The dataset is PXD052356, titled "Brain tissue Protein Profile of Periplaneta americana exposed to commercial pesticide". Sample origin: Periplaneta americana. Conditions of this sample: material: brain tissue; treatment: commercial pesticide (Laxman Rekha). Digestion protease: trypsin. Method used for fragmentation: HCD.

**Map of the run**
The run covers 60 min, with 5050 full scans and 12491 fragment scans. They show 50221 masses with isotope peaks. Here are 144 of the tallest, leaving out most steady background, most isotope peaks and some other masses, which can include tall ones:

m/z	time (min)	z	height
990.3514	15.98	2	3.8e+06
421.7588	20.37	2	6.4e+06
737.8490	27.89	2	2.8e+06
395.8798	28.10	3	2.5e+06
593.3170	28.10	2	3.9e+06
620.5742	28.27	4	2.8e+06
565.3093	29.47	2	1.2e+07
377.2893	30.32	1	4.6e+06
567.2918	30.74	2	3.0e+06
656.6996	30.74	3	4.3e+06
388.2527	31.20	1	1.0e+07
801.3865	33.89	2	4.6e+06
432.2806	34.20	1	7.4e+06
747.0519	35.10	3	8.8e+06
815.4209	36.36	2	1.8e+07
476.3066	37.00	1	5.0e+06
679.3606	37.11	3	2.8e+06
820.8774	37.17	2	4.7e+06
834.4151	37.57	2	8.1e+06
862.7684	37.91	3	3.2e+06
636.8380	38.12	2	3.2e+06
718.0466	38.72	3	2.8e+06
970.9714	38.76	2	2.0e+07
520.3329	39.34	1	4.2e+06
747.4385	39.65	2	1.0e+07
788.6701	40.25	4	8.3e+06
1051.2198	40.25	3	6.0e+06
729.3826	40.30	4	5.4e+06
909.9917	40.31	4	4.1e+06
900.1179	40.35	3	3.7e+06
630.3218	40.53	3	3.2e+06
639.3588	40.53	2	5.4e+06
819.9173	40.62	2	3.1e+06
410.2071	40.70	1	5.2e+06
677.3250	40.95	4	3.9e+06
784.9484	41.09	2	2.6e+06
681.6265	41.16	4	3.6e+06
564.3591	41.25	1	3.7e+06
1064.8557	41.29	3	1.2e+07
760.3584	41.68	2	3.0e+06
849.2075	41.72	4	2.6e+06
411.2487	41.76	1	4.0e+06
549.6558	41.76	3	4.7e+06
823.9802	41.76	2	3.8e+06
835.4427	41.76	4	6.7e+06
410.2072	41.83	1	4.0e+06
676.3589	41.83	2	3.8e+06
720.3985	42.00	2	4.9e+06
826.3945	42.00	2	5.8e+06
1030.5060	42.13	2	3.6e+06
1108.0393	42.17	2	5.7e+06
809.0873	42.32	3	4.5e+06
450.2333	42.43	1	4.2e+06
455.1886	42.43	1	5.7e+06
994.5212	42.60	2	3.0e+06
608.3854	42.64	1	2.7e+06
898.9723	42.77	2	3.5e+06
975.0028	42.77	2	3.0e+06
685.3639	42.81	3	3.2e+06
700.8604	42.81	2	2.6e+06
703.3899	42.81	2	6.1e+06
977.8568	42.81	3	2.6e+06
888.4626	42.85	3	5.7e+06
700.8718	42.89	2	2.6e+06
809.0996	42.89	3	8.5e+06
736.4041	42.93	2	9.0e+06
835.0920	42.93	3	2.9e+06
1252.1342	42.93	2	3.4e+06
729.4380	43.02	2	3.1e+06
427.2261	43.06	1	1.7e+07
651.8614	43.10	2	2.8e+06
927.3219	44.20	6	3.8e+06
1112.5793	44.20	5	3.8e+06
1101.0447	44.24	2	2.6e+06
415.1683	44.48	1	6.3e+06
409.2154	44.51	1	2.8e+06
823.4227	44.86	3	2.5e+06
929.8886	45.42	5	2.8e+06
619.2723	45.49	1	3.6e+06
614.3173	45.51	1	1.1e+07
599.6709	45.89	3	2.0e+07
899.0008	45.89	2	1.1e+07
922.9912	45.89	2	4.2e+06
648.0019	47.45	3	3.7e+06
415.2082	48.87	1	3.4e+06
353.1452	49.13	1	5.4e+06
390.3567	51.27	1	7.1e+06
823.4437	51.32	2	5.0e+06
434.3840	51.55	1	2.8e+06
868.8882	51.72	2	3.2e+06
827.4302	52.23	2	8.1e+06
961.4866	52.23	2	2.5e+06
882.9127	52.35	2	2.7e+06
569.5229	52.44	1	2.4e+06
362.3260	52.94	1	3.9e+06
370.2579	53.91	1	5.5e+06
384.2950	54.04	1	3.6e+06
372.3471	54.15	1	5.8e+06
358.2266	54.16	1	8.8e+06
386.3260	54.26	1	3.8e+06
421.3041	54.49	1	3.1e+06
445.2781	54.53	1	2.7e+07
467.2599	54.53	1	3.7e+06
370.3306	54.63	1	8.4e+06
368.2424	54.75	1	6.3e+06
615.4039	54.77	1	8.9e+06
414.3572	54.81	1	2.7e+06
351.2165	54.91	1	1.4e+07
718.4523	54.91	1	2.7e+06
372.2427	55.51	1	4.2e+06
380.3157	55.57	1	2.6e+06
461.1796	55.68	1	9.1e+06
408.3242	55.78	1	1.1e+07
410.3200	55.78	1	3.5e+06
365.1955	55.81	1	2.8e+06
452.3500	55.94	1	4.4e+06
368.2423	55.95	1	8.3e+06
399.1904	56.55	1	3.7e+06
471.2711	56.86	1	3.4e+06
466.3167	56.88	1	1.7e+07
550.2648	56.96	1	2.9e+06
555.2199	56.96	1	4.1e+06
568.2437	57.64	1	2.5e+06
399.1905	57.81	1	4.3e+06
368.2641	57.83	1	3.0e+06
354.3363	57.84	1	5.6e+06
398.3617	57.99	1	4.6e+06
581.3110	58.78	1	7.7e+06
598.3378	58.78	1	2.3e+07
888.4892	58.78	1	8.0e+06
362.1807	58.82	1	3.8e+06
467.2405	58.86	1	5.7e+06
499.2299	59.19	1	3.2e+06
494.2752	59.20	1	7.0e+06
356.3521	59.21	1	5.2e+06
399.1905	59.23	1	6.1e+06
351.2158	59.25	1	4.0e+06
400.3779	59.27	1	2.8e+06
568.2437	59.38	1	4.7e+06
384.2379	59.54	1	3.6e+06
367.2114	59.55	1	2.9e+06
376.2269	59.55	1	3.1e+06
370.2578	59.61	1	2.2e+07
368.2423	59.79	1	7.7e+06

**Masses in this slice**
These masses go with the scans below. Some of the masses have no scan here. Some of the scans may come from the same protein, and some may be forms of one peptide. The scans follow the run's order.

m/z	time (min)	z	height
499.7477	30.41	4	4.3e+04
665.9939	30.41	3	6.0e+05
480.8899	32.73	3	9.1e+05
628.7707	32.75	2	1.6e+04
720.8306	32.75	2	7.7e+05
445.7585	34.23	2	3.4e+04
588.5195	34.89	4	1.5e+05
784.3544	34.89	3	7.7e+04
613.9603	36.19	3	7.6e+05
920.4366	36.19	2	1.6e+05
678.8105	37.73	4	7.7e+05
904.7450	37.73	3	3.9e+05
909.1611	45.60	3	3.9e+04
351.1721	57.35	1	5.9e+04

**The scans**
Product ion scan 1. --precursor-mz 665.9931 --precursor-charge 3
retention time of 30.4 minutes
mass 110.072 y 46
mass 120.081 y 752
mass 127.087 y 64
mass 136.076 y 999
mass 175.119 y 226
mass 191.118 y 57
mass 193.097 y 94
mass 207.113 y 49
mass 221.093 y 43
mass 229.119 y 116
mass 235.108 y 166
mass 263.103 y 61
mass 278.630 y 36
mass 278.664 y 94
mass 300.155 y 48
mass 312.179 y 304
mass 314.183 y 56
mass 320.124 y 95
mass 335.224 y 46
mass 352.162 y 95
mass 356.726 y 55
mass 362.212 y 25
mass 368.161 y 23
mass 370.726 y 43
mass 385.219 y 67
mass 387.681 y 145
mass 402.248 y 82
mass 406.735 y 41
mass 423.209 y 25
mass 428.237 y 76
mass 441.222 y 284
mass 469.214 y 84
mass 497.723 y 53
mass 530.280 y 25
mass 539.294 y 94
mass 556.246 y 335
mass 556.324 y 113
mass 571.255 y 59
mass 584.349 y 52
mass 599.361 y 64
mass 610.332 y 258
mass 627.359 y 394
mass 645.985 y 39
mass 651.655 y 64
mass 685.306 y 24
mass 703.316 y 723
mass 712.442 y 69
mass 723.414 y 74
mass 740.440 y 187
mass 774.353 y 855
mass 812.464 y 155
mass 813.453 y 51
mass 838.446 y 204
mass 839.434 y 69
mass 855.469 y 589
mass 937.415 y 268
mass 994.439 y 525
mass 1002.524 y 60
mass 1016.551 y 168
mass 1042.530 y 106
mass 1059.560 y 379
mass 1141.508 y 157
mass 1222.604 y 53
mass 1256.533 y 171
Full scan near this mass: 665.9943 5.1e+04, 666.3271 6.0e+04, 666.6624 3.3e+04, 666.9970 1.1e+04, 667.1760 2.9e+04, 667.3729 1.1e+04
Matched peaks: 110.07 imm H; 120.08 b2-NH3^2; 136.08 imm Y; 175.12 y1; 193.10 internal-GY-CO; 207.11 internal-YA-CO; 221.09 internal-GY; 229.12 internal-VE; 235.11 internal-YA; 263.10 internal-DF; 278.63 y4^2; 278.66 b4^2; 300.16 internal-AID; 312.18 y2; 314.18 b5^2; 320.12 internal-DFG; 352.16 y5^2; 362.21 b6-NH3^2; 368.16 internal-FGY; 370.73 b6^2; 385.22 b3; 387.68 y6^2; 423.21 y3-H2O; 428.24 b7^2; 441.22 y3; 469.21 y7^2; 497.72 y8^2; 530.28 b9^2; 539.29 b4-NH3; 556.25 y4; 556.32 b4; 571.26 y9^2; 599.36 a5; 610.33 b5-NH3; 627.36 b5; 685.31 y11^2; 703.32 y5; 723.41 b6-NH3; 740.44 b6; 774.35 y6; 838.45 b7-NH3; 855.47 b7; 937.42 y7; 994.44 y8; 1042.53 b9-NH3; 1059.56 b9; 1141.51 y9; 1256.53 y10
Match: RVEK[Carbamyl]AIDFGYAFDEHR
Estimated confidence: strong, 90%

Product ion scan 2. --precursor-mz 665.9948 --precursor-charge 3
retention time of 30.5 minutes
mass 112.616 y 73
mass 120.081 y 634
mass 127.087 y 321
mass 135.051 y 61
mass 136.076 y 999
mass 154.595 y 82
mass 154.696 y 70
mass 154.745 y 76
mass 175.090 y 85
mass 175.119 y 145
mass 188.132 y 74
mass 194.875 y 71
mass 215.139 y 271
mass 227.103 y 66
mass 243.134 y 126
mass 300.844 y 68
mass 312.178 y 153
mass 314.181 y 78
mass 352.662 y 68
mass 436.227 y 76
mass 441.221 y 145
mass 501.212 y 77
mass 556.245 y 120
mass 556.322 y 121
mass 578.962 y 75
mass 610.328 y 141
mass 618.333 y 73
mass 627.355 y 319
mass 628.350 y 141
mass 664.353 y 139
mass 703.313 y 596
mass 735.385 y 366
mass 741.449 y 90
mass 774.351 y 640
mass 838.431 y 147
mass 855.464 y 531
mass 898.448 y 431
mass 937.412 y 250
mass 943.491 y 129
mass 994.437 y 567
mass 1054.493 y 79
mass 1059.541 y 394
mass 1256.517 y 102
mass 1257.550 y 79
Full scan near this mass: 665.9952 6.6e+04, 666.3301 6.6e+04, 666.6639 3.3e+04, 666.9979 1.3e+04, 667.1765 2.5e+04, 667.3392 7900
The same precursor as scan 1 and at about the same time. Recurring here: scan 1's y2, y3, y4, y5, y6, y7, y8 and y10.
Matched peaks: 120.08 b2-NH3^2; 136.08 imm Y; 175.12 y1; 312.18 y2; 314.18 b5^2; 441.22 y3; 556.25 y4; 556.32 b4; 610.33 b5-NH3; 627.36 b5; 703.31 y5; 774.35 y6; 838.43 b7-NH3; 855.46 b7; 937.41 y7; 994.44 y8; 1059.54 b9; 1256.52 y10
Match: RVEK[Carbamyl]AIDFGYAFDEHR
Estimated confidence: strong, 85%
Lower-ranked matches: [Carbamyl]-RVEKAIDFGYAFDEHR, very weak, 5%

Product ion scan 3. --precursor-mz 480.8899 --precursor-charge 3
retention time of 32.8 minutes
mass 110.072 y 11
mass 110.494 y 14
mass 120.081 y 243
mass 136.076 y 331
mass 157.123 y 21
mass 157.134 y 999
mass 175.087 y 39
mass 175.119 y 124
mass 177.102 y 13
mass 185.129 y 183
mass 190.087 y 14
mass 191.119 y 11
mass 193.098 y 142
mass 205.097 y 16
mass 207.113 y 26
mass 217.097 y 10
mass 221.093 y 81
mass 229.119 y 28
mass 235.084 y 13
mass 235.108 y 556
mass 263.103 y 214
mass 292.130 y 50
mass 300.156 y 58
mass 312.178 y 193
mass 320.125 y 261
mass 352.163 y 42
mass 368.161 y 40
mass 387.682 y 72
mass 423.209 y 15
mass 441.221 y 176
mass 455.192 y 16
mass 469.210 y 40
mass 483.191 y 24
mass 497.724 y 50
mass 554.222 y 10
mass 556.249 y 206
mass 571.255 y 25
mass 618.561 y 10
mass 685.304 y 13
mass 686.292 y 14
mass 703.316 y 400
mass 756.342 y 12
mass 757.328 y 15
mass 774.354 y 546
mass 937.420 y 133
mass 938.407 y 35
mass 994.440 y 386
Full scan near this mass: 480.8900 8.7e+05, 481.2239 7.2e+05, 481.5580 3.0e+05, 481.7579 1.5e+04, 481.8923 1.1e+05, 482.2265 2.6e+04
Compared with scan 1, this peptide measures about 555.31 Da lighter. Recurring here: that scan's y5^2, y6, y6^2, y7, y7^2, y8, y8^2 and y9^2. Shifted by that mass: that scan's b6 to 185.13 (b2 here), b7 to 300.16 (b3 here).
Matched peaks: 110.07 imm H; 120.08 imm F; 136.08 imm Y; 157.13 a2; 175.12 y1; 177.10 internal-FG-CO; 185.13 b2; 193.10 internal-GY-CO; 205.10 internal-FG; 207.11 internal-YA-CO; 221.09 internal-GY; 229.12 internal-ID; 235.11 internal-YA; 263.10 internal-DF; 292.13 internal-GYA; 300.16 b3; 312.18 y2; 320.13 internal-DFG; 352.16 y5^2; 368.16 internal-FGY; 387.68 y6^2; 423.21 y3-H2O; 441.22 y3; 469.21 y7^2; 483.19 internal-DFGY; 497.72 y8^2; 556.25 y4; 571.26 y9^2; 686.29 y5-NH3; 703.32 y5; 756.34 y6-H2O; 757.33 y6-NH3; 774.35 y6; 937.42 y7; 994.44 y8
Match: AIDFGYAFDEHR
Estimated confidence: very strong, 99%

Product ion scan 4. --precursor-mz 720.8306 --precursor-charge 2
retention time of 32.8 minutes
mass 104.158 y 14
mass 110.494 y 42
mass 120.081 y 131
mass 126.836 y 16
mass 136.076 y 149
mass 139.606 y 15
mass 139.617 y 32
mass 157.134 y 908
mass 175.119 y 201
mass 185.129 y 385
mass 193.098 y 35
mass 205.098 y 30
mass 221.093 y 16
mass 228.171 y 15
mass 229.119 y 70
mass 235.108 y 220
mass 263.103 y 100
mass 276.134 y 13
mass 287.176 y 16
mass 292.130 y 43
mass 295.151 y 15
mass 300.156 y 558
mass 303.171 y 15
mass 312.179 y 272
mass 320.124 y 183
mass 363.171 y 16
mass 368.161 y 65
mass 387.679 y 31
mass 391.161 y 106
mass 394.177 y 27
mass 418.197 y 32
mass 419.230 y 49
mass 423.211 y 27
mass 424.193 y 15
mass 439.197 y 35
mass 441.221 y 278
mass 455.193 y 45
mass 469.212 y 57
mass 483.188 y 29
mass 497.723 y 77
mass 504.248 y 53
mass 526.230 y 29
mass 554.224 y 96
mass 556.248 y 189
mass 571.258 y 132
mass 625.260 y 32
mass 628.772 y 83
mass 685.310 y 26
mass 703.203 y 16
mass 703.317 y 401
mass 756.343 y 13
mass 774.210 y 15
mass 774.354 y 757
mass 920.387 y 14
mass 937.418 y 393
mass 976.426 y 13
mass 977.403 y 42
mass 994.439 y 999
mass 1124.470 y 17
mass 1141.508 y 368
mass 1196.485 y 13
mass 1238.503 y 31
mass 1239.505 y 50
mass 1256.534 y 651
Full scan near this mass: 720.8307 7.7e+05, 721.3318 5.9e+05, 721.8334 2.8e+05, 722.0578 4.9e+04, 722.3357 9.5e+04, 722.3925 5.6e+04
The same neutral mass as scan 3, in a different charge state and at about the same time. Shared peaks include that scan's y5, y6, y6^2, y7, y7^2, y8, y8^2 and y9^2.
Matched peaks: 120.08 imm F; 136.08 imm Y; 157.13 a2; 175.12 y1; 185.13 b2; 193.10 internal-GY-CO; 205.10 internal-FG; 221.09 internal-GY; 229.12 internal-ID; 235.11 internal-YA; 263.10 internal-DF; 292.13 internal-GYA; 295.15 y2-NH3; 300.16 b3; 312.18 y2; 320.12 internal-DFG; 368.16 internal-FGY; 387.68 y6^2; 423.21 y3-H2O; 424.19 y3-NH3; 439.20 internal-FGYA; 441.22 y3; 469.21 y7^2; 483.19 internal-DFGY; 497.72 y8^2; 504.25 b5; 556.25 y4; 571.26 y9^2; 628.77 y10^2; 685.31 y11^2; 703.32 y5; 756.34 y6-H2O; 774.35 y6; 920.39 y7-NH3; 937.42 y7; 976.43 y8-H2O; 977.40 y8-NH3; 994.44 y8; 1141.51 y9; 1239.51 y10-NH3; 1256.53 y10
Match: AIDFGYAFDEHR
Estimated confidence: very strong, 99%

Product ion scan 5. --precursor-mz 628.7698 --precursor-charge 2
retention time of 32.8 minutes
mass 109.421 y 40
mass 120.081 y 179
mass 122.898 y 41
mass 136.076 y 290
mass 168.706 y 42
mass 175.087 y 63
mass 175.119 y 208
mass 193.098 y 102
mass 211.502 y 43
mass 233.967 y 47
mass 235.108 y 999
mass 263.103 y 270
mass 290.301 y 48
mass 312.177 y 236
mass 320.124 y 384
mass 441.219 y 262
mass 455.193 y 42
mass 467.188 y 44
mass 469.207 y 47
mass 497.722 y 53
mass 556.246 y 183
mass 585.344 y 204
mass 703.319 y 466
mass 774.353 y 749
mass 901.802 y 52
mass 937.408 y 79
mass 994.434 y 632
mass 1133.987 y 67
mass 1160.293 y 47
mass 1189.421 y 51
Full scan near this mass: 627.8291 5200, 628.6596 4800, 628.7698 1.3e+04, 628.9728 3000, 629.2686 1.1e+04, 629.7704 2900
Against scan 4, this peptide measures about 184.12 Da lighter. The two peak together, so the shorter may have broken off the longer in the ion source. Recurring here: that scan's y3, y4, y5, y6, y7, y7^2, y8 and y8^2. Shifted by that mass: scan 4's b5 to 320.12 (b3 here).
Matched peaks: 120.08 imm F; 136.08 imm Y; 175.12 y1; 235.11 a2; 263.10 b2; 312.18 y2; 320.12 b3; 441.22 y3; 469.21 y7^2; 497.72 y8^2; 556.25 y4; 703.32 y5; 774.35 y6; 937.41 y7; 994.43 y8
Match: DFGYAFDEHR
Estimated confidence: very strong, 99%

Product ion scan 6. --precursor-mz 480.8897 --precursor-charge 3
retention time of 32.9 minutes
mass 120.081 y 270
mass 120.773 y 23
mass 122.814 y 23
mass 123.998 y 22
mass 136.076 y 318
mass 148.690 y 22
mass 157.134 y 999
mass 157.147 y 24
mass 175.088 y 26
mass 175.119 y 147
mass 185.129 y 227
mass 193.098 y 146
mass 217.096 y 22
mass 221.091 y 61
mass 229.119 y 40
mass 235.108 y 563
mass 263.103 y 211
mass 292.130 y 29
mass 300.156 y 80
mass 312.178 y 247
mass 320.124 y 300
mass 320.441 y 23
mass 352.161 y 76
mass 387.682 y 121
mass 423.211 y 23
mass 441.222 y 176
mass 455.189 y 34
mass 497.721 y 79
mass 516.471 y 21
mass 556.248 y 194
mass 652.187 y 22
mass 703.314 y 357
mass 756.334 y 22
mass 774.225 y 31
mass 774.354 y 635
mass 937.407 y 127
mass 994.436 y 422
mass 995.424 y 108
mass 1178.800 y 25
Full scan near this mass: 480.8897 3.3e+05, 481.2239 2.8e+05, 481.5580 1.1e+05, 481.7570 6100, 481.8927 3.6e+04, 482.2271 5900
Same precursor as scan 3 and at about the same time. Recurring here: that scan's y4, y5, y5^2, y6, y6^2, y7, y8 and y8^2.
Matched peaks: 120.08 imm F; 136.08 imm Y; 157.13 a2; 175.12 y1; 185.13 b2; 193.10 internal-GY-CO; 221.09 internal-GY; 229.12 internal-ID; 235.11 internal-YA; 263.10 internal-DF; 292.13 internal-GYA; 300.16 b3; 312.18 y2; 320.12 internal-DFG; 352.16 y5^2; 387.68 y6^2; 423.21 y3-H2O; 441.22 y3; 497.72 y8^2; 556.25 y4; 703.31 y5; 756.33 y6-H2O; 774.35 y6; 937.41 y7; 994.44 y8
Match: AIDFGYAFDEHR
Estimated confidence: very strong, 99%

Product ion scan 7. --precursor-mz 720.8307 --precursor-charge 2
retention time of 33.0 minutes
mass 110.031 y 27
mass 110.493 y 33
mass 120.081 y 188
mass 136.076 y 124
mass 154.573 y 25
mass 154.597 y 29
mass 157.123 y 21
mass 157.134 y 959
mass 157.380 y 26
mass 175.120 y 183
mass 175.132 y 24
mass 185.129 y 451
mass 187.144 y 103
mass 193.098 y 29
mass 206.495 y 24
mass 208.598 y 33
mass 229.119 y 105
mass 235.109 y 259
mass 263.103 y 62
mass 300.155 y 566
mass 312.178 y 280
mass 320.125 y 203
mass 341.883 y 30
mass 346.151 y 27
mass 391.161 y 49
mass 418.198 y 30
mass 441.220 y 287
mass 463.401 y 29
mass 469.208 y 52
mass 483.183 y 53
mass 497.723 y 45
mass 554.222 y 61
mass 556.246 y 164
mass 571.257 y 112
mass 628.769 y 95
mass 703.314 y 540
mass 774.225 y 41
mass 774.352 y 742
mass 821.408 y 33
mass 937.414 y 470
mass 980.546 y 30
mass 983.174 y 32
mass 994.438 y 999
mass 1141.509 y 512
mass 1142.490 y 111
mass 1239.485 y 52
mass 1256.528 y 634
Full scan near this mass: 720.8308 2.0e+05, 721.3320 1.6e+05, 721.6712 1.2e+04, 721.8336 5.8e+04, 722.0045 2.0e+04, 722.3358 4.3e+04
Same precursor as scan 4 and at about the same time. Recurring here: scan 4's y7, y7^2, y8, y8^2, y9, y9^2, y10 and y10^2.
Matched peaks: 120.08 imm F; 136.08 imm Y; 157.13 a2; 175.12 y1; 185.13 b2; 229.12 internal-ID; 235.11 internal-YA; 263.10 internal-DF; 300.16 b3; 312.18 y2; 320.13 internal-DFG; 441.22 y3; 469.21 y7^2; 497.72 y8^2; 556.25 y4; 571.26 y9^2; 628.77 y10^2; 703.31 y5; 774.35 y6; 937.41 y7; 994.44 y8; 1141.51 y9; 1256.53 y10
Match: AIDFGYAFDEHR
Estimated confidence: very strong, 99%

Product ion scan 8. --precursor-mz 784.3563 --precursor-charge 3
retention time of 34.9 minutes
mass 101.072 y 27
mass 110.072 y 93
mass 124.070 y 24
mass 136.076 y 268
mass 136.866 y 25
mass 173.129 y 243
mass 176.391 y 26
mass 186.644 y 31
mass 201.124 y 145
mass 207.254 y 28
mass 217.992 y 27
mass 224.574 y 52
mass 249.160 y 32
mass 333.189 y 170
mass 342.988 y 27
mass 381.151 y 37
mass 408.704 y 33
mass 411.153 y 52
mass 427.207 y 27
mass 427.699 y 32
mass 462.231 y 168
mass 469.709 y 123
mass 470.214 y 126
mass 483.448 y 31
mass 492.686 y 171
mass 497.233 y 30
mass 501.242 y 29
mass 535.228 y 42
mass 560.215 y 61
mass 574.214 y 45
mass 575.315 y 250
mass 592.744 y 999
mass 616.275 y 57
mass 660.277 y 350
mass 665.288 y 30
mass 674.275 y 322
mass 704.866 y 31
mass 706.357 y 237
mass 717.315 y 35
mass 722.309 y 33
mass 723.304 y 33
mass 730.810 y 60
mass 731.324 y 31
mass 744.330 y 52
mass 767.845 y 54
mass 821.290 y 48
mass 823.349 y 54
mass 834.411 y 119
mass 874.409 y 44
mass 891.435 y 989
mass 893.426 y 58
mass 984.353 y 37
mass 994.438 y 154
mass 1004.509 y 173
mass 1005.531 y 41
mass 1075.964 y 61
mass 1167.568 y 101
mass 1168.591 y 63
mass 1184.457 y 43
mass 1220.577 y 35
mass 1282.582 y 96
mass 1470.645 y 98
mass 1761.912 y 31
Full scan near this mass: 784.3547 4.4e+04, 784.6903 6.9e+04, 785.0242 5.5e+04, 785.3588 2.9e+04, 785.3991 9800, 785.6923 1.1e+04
Matched peaks: 101.07 imm Q; 110.07 imm H; 136.08 imm Y; 173.13 a2; 201.12 b2; 333.19 y3; 381.15 internal-HDQ; 408.70 y7-H2O^2; 462.23 y4; 469.71 b8^2; 470.21 b8^2 M+1; 501.24 b4; 535.23 b9^2; 575.32 y5; 592.74 b10^2; 616.28 b5; 674.28 b11^2; 706.36 y6; 722.31 b12-NH3^2; 730.81 b12^2; 744.33 b6; 823.35 b14^2; 834.41 y7; 874.41 y8-NH3; 891.44 y8; 994.44 y17^2; 1004.51 y9; 1075.96 y18^2; 1167.57 y10; 1184.46 b10; 1470.65 y13
Match: SLYHDQHGMDYLGQMIEGTR
Estimated confidence: very strong, 99%

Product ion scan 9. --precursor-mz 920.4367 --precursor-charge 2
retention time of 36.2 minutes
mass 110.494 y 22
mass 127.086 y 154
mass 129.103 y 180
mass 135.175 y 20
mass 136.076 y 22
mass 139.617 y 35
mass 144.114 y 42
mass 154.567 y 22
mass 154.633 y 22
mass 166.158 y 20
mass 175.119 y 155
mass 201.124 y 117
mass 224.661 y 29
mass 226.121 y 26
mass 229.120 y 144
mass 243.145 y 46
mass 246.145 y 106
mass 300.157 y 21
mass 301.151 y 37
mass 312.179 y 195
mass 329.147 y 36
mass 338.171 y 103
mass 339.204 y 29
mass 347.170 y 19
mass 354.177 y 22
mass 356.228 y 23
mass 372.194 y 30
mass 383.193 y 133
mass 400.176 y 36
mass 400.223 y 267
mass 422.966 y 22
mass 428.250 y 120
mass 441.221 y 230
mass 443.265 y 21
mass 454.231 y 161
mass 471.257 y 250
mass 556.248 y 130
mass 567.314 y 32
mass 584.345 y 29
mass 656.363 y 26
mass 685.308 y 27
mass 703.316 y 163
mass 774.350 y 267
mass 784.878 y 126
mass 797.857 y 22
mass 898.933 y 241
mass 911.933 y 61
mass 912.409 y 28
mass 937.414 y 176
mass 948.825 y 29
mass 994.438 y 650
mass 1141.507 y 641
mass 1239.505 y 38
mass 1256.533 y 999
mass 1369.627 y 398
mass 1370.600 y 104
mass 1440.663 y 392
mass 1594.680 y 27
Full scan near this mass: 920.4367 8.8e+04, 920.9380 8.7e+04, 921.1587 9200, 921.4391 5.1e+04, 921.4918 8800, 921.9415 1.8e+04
Against scan 1, the neutral mass is about 156.10 Da lighter. Shared peaks include that scan's y4, y5, y6, y7, y8, y9, y10 and y11^2. Shifted by that mass: scan 1's b3 to 229.12 (b2 here), b4 to 400.22 (b3 here), b5 to 471.26 (b4 here), b6 to 584.35 (b5 here).
Matched peaks: 136.08 imm Y; 175.12 y1; 201.12 a2; 229.12 b2; 243.15 internal-K[Carbamyl]A; 300.16 internal-AID; 301.15 internal-EK[Carbamyl]; 312.18 y2; 356.23 internal-K[Carbamyl]AI; 383.19 b3-NH3; 400.22 b3; 441.22 y3; 443.27 a4; 454.23 b4-NH3; 471.26 b4; 556.25 y4; 567.31 b5-NH3; 584.35 b5; 685.31 y11^2; 703.32 y5; 774.35 y6; 911.93 p-NH3^2; 937.41 y7; 994.44 y8; 1141.51 y9; 1239.51 y10-NH3; 1256.53 y10; 1369.63 y11; 1440.66 y12
Match: VEK[Carbamyl]AIDFGYAFDEHR
Estimated confidence: strong, 85%

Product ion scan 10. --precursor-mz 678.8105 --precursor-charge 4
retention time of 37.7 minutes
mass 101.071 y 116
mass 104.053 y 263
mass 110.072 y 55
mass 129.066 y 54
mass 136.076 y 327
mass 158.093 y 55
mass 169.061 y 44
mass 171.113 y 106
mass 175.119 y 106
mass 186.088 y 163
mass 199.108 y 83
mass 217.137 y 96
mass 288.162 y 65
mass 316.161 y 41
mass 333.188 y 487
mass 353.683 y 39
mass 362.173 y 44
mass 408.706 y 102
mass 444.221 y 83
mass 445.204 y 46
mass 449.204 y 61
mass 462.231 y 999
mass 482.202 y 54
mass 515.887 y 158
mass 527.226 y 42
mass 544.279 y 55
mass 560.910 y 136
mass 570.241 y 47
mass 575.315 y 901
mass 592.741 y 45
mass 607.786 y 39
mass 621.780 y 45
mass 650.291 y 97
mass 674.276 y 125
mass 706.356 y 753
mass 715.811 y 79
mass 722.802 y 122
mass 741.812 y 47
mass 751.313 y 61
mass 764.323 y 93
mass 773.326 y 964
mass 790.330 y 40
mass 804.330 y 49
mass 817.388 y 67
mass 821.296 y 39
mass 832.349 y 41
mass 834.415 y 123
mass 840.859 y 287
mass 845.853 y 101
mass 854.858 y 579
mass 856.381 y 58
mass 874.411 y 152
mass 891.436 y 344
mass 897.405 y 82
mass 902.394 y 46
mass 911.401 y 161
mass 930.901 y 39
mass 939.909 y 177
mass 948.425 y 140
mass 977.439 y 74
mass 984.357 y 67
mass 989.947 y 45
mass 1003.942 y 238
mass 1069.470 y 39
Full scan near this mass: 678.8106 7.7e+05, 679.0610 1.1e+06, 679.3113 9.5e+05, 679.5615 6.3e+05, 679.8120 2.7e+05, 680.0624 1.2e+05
Against scan 8, the neutral mass is about 361.17 Da heavier. Shared peaks include scan 8's y3, y4, y5, y6, y7 and y8. Shifted by that mass, divided by the ion's charge: scan 8's b5 to 977.44 (b8 here), b8^2 to 650.29 (b11^2 here), b9^2 to 715.81 (b12^2 here), b10^2 to 773.33 (b13^2 here), b11^2 to 854.86 (b14^2 here).
Matched peaks: 101.07 imm Q; 104.05 imm M; 110.07 imm H; 136.08 imm Y; 158.09 y1-NH3; 171.11 a2; 175.12 y1; 186.09 internal-GQ; 199.11 b2; 288.16 y5^2; 316.16 y3-NH3; 333.19 y3; 353.68 y6^2; 362.17 b3; 408.71 y7-H2O^2; 444.22 y4-H2O; 445.20 y4-NH3; 449.20 b4; 462.23 y4; 515.89 b13^3; 544.28 b5-H2O; 570.24 b14^3; 575.32 y5; 621.78 b10^2; 650.29 b11^2; 706.36 y6; 715.81 b12^2; 764.32 b13-H2O^2; 773.33 b13^2; 817.39 y7-NH3; 834.42 y7; 845.85 b14-H2O^2; 854.86 b14^2; 874.41 y8-NH3; 891.44 y8; 902.39 b15-H2O^2; 911.40 b15^2; 930.90 b16-H2O^2; 939.91 b16^2; 977.44 b8; 1003.94 b17^2; 1069.47 b18^2
Match: TPYSLYHDQHGMDYLGQMIEGTR
Estimated confidence: very strong, 99%

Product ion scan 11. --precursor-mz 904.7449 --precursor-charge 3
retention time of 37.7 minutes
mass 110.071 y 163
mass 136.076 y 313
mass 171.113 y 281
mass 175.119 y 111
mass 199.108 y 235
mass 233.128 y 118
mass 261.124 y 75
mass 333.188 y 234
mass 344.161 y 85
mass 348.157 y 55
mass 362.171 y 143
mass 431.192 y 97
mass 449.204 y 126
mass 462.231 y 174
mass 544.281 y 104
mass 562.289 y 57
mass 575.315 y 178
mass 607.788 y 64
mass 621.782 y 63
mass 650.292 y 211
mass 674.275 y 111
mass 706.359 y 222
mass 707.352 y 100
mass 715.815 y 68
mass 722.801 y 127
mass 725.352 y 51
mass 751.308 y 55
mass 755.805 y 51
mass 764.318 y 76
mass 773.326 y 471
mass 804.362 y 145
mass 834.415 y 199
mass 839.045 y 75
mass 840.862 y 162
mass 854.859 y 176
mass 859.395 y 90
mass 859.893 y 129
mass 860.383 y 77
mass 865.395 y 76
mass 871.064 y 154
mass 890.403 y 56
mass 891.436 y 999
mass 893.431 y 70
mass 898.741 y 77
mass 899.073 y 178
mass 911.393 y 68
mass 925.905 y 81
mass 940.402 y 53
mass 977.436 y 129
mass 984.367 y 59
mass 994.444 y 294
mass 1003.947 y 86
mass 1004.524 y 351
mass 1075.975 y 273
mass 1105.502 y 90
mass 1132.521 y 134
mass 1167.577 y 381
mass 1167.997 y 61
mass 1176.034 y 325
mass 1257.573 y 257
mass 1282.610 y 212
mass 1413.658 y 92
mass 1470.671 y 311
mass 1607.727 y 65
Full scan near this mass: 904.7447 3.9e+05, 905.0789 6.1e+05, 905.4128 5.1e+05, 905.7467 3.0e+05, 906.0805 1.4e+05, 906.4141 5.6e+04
The same neutral mass as scan 10, at another charge and at about the same time. Recurring here: scan 10's b17^2, y1, y3, y4, y5, y6, y7 and y8.
Matched peaks: 110.07 imm H; 136.08 imm Y; 171.11 a2; 175.12 y1; 199.11 b2; 233.13 internal-PY-CO; 261.12 internal-PY; 333.19 y3; 344.16 b3-H2O; 348.16 internal-PYS; 362.17 b3; 431.19 b4-H2O; 449.20 b4; 462.23 y4; 544.28 b5-H2O; 562.29 b5; 575.32 y5; 621.78 b10^2; 650.29 b11^2; 706.36 y6; 715.82 b12^2; 725.35 b6; 764.32 b13-H2O^2; 773.33 b13^2; 804.36 y14^2; 834.42 y7; 854.86 b14^2; 859.40 y15-H2O^2; 859.89 y15-NH3^2; 871.06 y22^3; 891.44 y8; 898.74 p-H2O^3; 899.07 p-NH3^3; 911.39 b15^2; 925.91 y16^2; 977.44 b8; 994.44 y17^2; 1003.95 b17^2; 1004.52 y9; 1075.98 y18^2; 1105.50 b9; 1132.52 y19^2; 1167.58 y10; 1176.03 y20^2; 1257.57 y21^2; 1282.61 y11; 1413.66 y12; 1470.67 y13; 1607.73 y14
Match: TPYSLYHDQHGMDYLGQMIEGTR
Estimated confidence: very strong, 99%

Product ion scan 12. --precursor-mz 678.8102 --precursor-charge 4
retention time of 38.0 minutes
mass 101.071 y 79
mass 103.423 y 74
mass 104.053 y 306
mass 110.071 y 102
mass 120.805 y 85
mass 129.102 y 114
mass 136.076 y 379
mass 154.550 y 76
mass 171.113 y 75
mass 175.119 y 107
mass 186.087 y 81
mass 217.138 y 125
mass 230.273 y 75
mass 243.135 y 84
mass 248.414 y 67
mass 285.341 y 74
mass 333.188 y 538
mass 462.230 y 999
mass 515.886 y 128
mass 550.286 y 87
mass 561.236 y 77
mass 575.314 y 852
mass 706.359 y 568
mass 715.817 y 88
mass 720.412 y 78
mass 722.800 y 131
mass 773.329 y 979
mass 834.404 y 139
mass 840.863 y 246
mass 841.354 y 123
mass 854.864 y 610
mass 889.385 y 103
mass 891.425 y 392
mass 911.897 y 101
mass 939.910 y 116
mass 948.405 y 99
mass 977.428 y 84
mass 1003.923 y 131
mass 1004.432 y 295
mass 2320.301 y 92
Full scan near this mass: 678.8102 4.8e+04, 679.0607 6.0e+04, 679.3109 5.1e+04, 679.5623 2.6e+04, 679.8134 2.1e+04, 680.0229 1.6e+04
Same neutral mass as scan 11, in a different charge state and at about the same time. Shared peaks include scan 11's b14^2, y1, y3, y4, y5, y6, y7 and y8.
Matched peaks: 101.07 imm Q; 104.05 imm M; 110.07 imm H; 136.08 imm Y; 171.11 a2; 175.12 y1; 186.09 internal-GQ; 243.14 internal-IE; 333.19 y3; 462.23 y4; 515.89 b13^3; 575.31 y5; 706.36 y6; 715.82 b12^2; 773.33 b13^2; 834.40 y7; 854.86 b14^2; 891.43 y8; 939.91 b16^2; 977.43 b8; 1003.92 b17^2; 1004.43 b17^2 M+1
Match: TPYSLYHDQHGMDYLGQMIEGTR
Estimated confidence: very strong, 99%

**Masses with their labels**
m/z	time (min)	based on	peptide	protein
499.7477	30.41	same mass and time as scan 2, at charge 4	RVEK[Carbamyl]AIDFGYAFDEHR (site uncertain)	Uncharacterized protein (A0ABQ8SW38)
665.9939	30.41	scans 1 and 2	RVEK[Carbamyl]AIDFGYAFDEHR	Uncharacterized protein (A0ABQ8SW38)
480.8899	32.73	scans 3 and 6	AIDFGYAFDEHR	Uncharacterized protein (A0ABQ8SW38)
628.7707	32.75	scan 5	DFGYAFDEHR	Uncharacterized protein (A0ABQ8SW38)
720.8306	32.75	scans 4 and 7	AIDFGYAFDEHR	Uncharacterized protein (A0ABQ8SW38)
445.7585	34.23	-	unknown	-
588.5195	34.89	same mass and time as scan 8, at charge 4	SLYHDQHGMDYLGQMIEGTR	Uncharacterized protein (A0ABQ8SW38)
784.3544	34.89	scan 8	SLYHDQHGMDYLGQMIEGTR	Uncharacterized protein (A0ABQ8SW38)
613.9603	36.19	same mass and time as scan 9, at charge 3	VEK[Carbamyl]AIDFGYAFDEHR	Uncharacterized protein (A0ABQ8SW38)
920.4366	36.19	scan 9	VEK[Carbamyl]AIDFGYAFDEHR	Uncharacterized protein (A0ABQ8SW38)
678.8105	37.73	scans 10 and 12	TPYSLYHDQHGMDYLGQMIEGTR	Uncharacterized protein (A0ABQ8SW38)
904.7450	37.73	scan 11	TPYSLYHDQHGMDYLGQMIEGTR	Uncharacterized protein (A0ABQ8SW38)
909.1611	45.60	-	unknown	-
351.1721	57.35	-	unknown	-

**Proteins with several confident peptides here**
- Scans 1, 2, 3, 4, 5, 6, 7, 8, 9, 10, 11 and 12: 6 peptides of Uncharacterized protein (ANN_14359, A0ABQ8SW38). These scans cover residues 299-337 of its 664 residues.